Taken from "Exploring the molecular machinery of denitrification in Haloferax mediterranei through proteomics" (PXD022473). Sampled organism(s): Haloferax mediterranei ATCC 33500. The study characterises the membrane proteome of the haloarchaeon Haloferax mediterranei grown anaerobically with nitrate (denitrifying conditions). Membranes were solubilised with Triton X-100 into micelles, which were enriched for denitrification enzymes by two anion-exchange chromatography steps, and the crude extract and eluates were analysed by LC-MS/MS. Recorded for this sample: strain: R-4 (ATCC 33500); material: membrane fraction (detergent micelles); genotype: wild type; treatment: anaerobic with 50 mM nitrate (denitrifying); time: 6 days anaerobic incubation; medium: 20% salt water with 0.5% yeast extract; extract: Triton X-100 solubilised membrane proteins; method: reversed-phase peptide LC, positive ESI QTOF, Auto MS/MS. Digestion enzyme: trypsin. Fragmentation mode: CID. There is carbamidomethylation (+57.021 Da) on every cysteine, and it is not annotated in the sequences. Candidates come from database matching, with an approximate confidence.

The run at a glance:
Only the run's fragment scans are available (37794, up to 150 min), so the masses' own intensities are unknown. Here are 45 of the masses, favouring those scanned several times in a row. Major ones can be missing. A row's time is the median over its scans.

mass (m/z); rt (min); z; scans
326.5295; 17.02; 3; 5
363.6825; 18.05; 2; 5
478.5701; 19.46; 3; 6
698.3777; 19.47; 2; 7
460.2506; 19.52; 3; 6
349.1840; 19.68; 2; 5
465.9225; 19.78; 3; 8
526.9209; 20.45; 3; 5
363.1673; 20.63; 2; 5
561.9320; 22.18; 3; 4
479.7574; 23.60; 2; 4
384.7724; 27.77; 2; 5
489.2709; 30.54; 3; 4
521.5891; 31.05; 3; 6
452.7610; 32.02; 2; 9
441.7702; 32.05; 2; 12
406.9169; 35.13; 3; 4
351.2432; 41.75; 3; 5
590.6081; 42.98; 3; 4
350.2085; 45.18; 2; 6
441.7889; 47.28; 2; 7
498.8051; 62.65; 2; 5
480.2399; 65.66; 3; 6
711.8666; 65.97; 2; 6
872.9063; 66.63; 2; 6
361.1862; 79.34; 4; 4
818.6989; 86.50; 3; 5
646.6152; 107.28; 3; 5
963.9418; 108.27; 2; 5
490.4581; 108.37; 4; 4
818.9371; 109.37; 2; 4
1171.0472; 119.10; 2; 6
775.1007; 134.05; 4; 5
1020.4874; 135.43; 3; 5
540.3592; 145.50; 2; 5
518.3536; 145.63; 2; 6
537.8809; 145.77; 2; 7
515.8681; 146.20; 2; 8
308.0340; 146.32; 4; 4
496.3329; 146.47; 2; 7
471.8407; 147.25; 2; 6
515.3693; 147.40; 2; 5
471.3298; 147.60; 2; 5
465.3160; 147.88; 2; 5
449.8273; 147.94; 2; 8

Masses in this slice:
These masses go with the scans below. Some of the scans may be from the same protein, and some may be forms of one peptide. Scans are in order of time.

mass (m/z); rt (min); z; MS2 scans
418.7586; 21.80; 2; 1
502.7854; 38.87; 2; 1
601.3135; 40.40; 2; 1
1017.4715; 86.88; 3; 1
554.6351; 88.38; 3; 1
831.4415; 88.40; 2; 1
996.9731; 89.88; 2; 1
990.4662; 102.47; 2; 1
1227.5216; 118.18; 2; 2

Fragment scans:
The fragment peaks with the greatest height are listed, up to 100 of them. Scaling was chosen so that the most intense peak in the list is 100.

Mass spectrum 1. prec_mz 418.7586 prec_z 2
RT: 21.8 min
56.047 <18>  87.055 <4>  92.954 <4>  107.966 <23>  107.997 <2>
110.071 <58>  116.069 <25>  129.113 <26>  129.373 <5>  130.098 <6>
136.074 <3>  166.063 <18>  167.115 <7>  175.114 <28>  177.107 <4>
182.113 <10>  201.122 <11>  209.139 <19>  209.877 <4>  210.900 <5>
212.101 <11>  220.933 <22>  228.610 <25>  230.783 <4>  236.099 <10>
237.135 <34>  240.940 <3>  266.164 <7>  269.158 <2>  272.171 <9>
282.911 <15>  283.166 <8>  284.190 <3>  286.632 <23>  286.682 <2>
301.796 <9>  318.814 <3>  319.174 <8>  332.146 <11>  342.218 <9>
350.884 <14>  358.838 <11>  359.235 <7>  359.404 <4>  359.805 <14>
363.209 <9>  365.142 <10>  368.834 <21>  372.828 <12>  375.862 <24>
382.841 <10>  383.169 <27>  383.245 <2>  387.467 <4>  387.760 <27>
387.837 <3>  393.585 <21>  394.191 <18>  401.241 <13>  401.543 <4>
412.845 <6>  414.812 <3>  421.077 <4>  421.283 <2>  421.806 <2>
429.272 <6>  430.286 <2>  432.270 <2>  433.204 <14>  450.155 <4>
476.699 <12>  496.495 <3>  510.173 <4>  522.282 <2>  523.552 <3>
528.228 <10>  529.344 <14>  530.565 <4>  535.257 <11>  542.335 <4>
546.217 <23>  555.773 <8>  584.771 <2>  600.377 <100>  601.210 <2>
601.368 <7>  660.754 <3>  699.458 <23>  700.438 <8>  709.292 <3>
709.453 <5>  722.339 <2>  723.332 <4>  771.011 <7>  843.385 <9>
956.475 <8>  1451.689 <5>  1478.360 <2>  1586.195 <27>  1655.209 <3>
Fragment ions: y3 +LAR (359.235); y5 +AV (529.344); y6 +A (600.377); y7 +V (699.458); b2 +HV (237.135); y3-NH3 (342.218); a2 (209.139); immonium H (110.071); immonium R (129.113)
Peptide candidates:
1) HVAAVLAR (probable, 95%)

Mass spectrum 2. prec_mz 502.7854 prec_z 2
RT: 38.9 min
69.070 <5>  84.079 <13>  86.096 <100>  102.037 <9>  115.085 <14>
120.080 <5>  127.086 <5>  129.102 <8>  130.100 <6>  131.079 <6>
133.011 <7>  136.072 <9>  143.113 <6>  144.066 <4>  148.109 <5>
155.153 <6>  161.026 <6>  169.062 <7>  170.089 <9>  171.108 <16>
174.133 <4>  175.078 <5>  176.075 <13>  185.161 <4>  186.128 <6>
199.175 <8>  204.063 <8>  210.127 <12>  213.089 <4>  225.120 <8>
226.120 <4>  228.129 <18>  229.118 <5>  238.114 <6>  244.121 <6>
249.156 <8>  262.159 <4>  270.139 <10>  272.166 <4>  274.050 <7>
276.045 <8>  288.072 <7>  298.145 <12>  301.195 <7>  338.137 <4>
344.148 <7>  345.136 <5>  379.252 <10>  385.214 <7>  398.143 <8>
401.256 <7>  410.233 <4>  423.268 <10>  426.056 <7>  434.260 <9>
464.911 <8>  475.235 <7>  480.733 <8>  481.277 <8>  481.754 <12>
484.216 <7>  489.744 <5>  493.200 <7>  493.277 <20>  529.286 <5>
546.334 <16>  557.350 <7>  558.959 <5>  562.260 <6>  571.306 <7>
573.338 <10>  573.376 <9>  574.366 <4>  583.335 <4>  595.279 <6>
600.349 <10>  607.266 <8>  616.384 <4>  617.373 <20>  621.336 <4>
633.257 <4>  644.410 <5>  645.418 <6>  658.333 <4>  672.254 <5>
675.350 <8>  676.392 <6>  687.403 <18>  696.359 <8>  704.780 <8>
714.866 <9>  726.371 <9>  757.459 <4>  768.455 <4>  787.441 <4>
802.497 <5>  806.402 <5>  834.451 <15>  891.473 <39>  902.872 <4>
Fragment ions: y4 (434.260); y6 +EL (676.392); y8 +GT (834.451); y9 +G (891.473); b3 +IGG (228.129); b6 +TEL (571.306); b7 +S (658.333); y1-H2O (129.102); b3-H2O (210.127); internal-GGTE (345.136); immonium K-NH3 (84.079); immonium L/I (86.096)
Peptide candidates:
1) IGGTELSISK (confident, 99%)

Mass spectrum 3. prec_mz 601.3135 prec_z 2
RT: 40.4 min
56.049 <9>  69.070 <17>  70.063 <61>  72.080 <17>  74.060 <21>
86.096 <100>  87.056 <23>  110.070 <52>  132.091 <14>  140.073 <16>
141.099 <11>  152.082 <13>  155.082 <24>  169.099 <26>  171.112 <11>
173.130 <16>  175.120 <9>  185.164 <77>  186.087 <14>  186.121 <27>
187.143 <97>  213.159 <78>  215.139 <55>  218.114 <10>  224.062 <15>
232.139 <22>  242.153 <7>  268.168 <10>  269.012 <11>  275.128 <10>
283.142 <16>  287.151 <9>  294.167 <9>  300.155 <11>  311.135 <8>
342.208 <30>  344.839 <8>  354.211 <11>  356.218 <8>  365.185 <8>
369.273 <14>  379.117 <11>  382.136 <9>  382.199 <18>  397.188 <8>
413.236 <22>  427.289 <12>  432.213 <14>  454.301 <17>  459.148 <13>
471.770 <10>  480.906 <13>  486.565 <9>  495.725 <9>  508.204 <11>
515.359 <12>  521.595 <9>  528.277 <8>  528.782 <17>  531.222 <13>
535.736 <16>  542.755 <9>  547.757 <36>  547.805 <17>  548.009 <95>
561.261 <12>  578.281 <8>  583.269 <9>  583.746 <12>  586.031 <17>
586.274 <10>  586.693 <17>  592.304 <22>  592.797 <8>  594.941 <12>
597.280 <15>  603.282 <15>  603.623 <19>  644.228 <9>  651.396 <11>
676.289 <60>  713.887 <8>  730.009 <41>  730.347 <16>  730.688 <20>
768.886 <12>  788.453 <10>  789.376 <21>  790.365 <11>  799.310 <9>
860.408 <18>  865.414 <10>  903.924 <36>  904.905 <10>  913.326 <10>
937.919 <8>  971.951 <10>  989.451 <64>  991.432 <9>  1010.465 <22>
Fragment ions: y1 +R (175.120); y2 +G (232.139); y4 +AE (432.213); y5 +E (561.261); y6 +D (676.289); y7 +L (789.376); y8 +A (860.408); y9 +E (989.451); b2 +IV (213.159); b4 +EA (413.236); a2 (185.164); precursor-H2O²⁺ (592.304); precursor-NH3²⁺ (592.797); internal-VEA (300.155); immonium V (72.080); immonium L/I (86.096)
Peptide candidates:
1) IVEALDEAEGR (probable, 90%)

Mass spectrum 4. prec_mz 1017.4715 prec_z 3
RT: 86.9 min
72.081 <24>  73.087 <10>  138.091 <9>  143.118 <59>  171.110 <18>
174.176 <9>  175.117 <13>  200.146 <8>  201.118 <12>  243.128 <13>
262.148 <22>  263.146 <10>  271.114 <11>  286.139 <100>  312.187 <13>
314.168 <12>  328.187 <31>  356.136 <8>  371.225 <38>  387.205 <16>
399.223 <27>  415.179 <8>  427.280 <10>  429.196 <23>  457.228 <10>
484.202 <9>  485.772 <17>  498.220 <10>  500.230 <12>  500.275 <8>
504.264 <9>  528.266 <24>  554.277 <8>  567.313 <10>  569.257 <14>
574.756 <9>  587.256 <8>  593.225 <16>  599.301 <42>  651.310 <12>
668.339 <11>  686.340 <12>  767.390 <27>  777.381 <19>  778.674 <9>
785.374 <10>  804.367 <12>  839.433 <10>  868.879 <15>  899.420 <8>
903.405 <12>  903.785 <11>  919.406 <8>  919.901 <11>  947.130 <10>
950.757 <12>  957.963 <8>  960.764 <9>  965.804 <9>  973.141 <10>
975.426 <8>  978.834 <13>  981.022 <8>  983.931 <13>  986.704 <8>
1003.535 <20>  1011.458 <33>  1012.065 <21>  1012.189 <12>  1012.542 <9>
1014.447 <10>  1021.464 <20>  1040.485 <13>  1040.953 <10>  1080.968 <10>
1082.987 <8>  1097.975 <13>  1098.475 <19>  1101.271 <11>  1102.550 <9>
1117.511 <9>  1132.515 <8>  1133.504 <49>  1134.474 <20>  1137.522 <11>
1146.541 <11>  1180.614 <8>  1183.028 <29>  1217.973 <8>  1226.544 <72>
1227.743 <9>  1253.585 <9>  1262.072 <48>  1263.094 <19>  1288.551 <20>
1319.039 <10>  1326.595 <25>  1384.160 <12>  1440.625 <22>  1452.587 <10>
Fragment ions: y1 +R (175.117); y2 +S (262.148); y7 (777.381); y14²⁺ (804.367); y15²⁺ +E (868.879); y16²⁺ +T (919.406); y17²⁺ +E (983.931); y18²⁺ +L (1040.485); y19²⁺ +D (1097.975); y20²⁺ +A (1133.504); y21²⁺ +V (1183.028); y22²⁺ +S (1226.544); y23²⁺ +A (1262.072); y24²⁺ +E (1326.595); y26²⁺ +DL (1440.625); y26³⁺ (960.764); b2 +VA (171.110); b3 +D (286.139); b4 +L (399.223); b5 +E (528.266); b6 +A (599.301); b7 +S (686.340); b18²⁺ (957.963); b21²⁺ +EET (1137.522); y17-NH3²⁺ (975.426); b8-H2O (767.390); a2 (143.118); a5 (500.275); precursor-H2O³⁺ (1011.458); internal-ADLE (429.196); immonium V (72.081); y16²⁺ isotope (919.901); y19²⁺ isotope (1098.475)
Peptide candidates:
1) VADLEASVADLETERDEAEETASDLESR (confident, 99%)

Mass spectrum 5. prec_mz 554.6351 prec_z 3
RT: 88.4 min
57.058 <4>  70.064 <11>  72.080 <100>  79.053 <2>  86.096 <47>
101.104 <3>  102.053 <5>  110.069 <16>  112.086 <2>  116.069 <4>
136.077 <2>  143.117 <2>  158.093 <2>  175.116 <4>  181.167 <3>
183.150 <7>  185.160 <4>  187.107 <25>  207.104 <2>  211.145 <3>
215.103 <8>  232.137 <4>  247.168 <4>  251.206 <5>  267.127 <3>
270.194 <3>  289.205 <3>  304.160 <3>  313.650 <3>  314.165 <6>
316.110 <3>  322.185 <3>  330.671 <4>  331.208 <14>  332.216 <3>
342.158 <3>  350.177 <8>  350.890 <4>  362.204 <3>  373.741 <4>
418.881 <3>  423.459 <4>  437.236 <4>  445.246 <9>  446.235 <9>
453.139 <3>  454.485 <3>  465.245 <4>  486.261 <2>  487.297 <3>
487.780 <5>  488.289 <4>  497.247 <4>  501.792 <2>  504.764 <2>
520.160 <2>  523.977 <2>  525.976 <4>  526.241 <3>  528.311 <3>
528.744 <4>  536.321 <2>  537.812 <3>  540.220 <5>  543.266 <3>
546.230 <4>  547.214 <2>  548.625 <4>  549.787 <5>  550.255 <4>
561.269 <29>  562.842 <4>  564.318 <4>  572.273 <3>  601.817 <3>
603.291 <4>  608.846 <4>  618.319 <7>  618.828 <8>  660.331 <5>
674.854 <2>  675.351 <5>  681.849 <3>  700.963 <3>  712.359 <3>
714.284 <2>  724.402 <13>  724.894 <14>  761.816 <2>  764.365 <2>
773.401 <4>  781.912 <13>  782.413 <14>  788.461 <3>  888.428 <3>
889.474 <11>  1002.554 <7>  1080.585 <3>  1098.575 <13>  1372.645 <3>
Fragment ions: y1 +R (175.116); y2 +G (232.137); y3 +V (331.208); y4 +D (446.235); y5 +D (561.269); y6 +V (660.331); y6²⁺ (330.671); y7 +L (773.401); y8 +D (888.428); y10 +PL (1098.575); y10²⁺ (549.787); y11²⁺ +H (618.319); y12²⁺ +L (674.854); y13²⁺ +V (724.402); y14²⁺ +D (781.912); b2 +VD (215.103); b3 +V (314.165); b5 +LH (564.318); b8 +PLD (889.474); b8²⁺ (445.246); b9 +L (1002.554); b9²⁺ (501.792); y1-NH3 (158.093); y10-H2O (1080.585); b6-H2O²⁺ (322.185); a2 (187.107); a5 (536.321); precursor-H2O³⁺ (548.625); internal-PL-CO (183.150); internal-PL (211.145); internal-DVLH (465.245); immonium P (70.064); immonium V (72.080); immonium L/I (86.096); immonium H (110.069); immonium R-NH3 (112.086); y14²⁺ isotope (782.413)
Peptide candidates:
1) VDVLHPLDLVDDVGR (confident, 99%)

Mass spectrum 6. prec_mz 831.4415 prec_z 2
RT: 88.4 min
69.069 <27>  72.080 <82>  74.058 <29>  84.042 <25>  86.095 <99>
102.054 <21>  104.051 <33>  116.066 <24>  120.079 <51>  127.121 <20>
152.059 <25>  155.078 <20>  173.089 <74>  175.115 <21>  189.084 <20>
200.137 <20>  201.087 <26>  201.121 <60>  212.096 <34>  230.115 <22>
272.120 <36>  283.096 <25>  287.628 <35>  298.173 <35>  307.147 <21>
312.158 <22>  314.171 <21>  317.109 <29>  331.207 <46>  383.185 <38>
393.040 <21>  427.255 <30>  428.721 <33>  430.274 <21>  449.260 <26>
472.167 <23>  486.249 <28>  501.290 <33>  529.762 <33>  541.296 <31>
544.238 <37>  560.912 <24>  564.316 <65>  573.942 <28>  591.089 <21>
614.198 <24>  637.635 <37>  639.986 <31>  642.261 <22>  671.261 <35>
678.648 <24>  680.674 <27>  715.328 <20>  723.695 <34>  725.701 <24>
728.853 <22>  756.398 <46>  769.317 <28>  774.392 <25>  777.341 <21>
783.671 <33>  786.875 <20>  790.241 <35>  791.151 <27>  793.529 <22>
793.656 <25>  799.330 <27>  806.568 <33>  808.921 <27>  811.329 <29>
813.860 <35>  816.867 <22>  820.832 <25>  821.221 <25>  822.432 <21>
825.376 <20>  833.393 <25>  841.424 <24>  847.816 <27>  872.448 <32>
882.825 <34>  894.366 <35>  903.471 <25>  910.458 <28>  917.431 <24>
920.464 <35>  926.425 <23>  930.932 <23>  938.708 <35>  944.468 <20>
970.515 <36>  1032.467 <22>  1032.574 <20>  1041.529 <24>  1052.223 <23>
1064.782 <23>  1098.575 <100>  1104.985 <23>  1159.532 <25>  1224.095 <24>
Same neutral mass as scan 5, at another charge and at about the same time. Shared peaks include scan 5's b3, b5, y3 and y10.
Fragment ions: y3 +VGR (331.207); y10 (1098.575); b3 +VDV (314.171); b4 +L (427.255); b5 +H (564.316); y5-NH3 (544.238); y7-NH3 (756.398); precursor-H2O²⁺ (822.432); immonium V (72.080); immonium L/I (86.095)
Peptide candidates:
1) VDVLHPLDLVDDVGR (likely, 80%)

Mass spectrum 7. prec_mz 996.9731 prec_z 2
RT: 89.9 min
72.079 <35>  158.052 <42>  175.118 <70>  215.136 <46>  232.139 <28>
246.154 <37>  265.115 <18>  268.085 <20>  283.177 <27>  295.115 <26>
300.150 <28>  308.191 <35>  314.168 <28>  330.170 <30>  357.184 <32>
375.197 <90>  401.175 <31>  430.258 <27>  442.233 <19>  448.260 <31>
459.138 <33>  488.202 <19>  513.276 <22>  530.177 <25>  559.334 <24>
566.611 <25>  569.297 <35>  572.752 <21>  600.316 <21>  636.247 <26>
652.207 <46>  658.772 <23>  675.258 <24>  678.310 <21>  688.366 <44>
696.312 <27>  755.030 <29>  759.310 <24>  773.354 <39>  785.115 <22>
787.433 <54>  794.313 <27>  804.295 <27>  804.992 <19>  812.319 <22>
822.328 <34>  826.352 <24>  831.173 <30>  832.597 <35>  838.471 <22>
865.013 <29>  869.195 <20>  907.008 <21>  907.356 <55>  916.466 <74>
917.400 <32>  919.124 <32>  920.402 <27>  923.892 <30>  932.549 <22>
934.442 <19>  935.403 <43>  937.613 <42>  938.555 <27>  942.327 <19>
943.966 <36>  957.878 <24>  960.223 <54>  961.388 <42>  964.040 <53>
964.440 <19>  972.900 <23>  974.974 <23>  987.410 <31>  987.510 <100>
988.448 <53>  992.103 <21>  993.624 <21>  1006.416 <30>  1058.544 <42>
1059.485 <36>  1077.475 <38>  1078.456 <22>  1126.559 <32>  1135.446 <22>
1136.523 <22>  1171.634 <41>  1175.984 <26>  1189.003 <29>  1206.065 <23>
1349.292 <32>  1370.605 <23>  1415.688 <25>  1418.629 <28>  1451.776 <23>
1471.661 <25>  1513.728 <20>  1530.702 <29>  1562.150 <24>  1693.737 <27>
Fragment ions: y1 +R (175.118); y2 +A (246.154); y3 +E (375.197); y6 +EAL (688.366); y7 +V (787.433); y8 +E (916.466); y9 +A (987.510); y10 +A (1058.544); y11 +L (1171.634); y13 +DE (1415.688); y14 +D (1530.702); b3 +VAE (300.150); b7 (822.328); b8 +L (935.403); b9 +A (1006.416); b10 +A (1077.475); y3-H2O (357.184); y14-NH3 (1513.728); b6-H2O (675.258); b7-H2O (804.295); b8-H2O (917.400); a7 (794.313); precursor-NH3²⁺ (988.448); internal-ELA (314.168); immonium V (72.079)
Peptide candidates:
1) VAEYDDELAAEVEALEAR (confident, 99%)

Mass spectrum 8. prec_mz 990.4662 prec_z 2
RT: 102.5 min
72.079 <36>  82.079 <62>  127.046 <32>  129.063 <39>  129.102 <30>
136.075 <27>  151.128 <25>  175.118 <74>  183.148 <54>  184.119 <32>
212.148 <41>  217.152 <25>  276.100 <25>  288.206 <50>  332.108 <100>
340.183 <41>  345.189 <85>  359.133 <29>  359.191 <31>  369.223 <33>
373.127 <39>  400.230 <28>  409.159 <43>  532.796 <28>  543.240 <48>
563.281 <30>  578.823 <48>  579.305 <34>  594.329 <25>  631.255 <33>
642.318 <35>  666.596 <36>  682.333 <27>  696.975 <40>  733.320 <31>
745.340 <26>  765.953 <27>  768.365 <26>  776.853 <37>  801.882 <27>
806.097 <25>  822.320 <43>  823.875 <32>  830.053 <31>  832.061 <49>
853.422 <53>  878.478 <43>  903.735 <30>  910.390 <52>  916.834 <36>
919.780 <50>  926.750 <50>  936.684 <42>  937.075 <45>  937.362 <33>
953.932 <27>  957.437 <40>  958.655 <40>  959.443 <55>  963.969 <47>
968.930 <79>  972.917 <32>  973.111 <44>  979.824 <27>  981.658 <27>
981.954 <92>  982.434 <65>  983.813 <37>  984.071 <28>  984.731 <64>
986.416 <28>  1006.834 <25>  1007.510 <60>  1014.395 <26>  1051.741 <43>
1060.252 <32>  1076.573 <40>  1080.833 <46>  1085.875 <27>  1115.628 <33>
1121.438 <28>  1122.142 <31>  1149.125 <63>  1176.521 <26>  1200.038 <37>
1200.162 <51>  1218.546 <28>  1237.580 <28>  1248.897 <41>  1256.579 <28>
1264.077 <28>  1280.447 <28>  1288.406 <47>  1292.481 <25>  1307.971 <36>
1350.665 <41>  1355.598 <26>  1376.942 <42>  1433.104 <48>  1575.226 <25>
Fragment ions: y1 +R (175.118); y14²⁺ (768.365); b3 +SDE (332.108); b6 +IDA (631.255); precursor-NH3²⁺ (981.954); immonium V (72.079)
Peptide candidates:
1) SDEIDALCESIESSLGVR (possible, 40%)

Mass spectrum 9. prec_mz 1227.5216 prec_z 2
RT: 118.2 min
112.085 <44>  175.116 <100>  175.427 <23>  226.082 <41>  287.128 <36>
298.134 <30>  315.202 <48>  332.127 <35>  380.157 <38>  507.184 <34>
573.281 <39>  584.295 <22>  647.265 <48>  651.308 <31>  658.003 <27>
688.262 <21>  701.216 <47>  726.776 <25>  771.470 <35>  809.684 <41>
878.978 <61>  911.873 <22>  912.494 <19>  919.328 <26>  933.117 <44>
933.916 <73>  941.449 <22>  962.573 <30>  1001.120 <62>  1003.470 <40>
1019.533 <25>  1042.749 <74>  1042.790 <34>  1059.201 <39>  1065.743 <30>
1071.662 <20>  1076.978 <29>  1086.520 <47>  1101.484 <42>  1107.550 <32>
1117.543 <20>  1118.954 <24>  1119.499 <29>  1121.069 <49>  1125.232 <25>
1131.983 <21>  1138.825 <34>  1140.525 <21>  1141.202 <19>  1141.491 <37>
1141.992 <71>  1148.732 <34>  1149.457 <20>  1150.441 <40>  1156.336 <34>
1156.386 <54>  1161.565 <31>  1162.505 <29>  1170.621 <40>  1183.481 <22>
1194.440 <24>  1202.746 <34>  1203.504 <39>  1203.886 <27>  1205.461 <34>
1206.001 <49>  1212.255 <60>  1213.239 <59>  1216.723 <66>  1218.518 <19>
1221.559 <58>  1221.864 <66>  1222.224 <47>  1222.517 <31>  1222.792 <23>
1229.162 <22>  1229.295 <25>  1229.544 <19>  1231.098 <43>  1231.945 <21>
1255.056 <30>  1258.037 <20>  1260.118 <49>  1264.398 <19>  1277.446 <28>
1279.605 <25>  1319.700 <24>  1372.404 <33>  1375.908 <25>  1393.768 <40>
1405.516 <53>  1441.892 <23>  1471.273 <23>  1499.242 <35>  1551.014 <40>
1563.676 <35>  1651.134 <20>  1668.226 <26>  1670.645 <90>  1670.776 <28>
Fragment ions: no ion series assigned
Peptide candidates: no reliable match

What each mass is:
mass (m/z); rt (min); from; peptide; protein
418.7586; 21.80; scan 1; HVAAVLAR; pheT
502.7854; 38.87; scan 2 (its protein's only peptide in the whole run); IGGTELSISK; aceB (rests on one peptide)
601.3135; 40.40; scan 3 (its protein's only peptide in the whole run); IVEALDEAEGR; CBS domain-containing protein (I3R517) (rests on one peptide)
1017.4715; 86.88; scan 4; VADLEASVADLETERDEAEETASDLESR; grpE
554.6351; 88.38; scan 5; VDVLHPLDLVDDVGR; pheT
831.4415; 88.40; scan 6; VDVLHPLDLVDDVGR (uncertain); pheT, if the peptide is right
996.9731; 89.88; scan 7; VAEYDDELAAEVEALEAR; grpE
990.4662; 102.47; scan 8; SDEIDALCESIESSLGVR (only a guess); PUA domain-containing protein (I3R1I2), if the peptide is right
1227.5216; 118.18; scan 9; unassigned; -

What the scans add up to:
- Scans 1 and 5: 2 peptides of Phenylalanine--tRNA ligase beta subunit (pheT, I3R8P4). These scans cover residues 339-353 and 484-491 of its 570 residues. Scan 6 may belong here too.
- Scans 4 and 7: 2 peptides of Protein GrpE (grpE, Q9HHC2). These scans cover residues 68-113 of its 242 residues.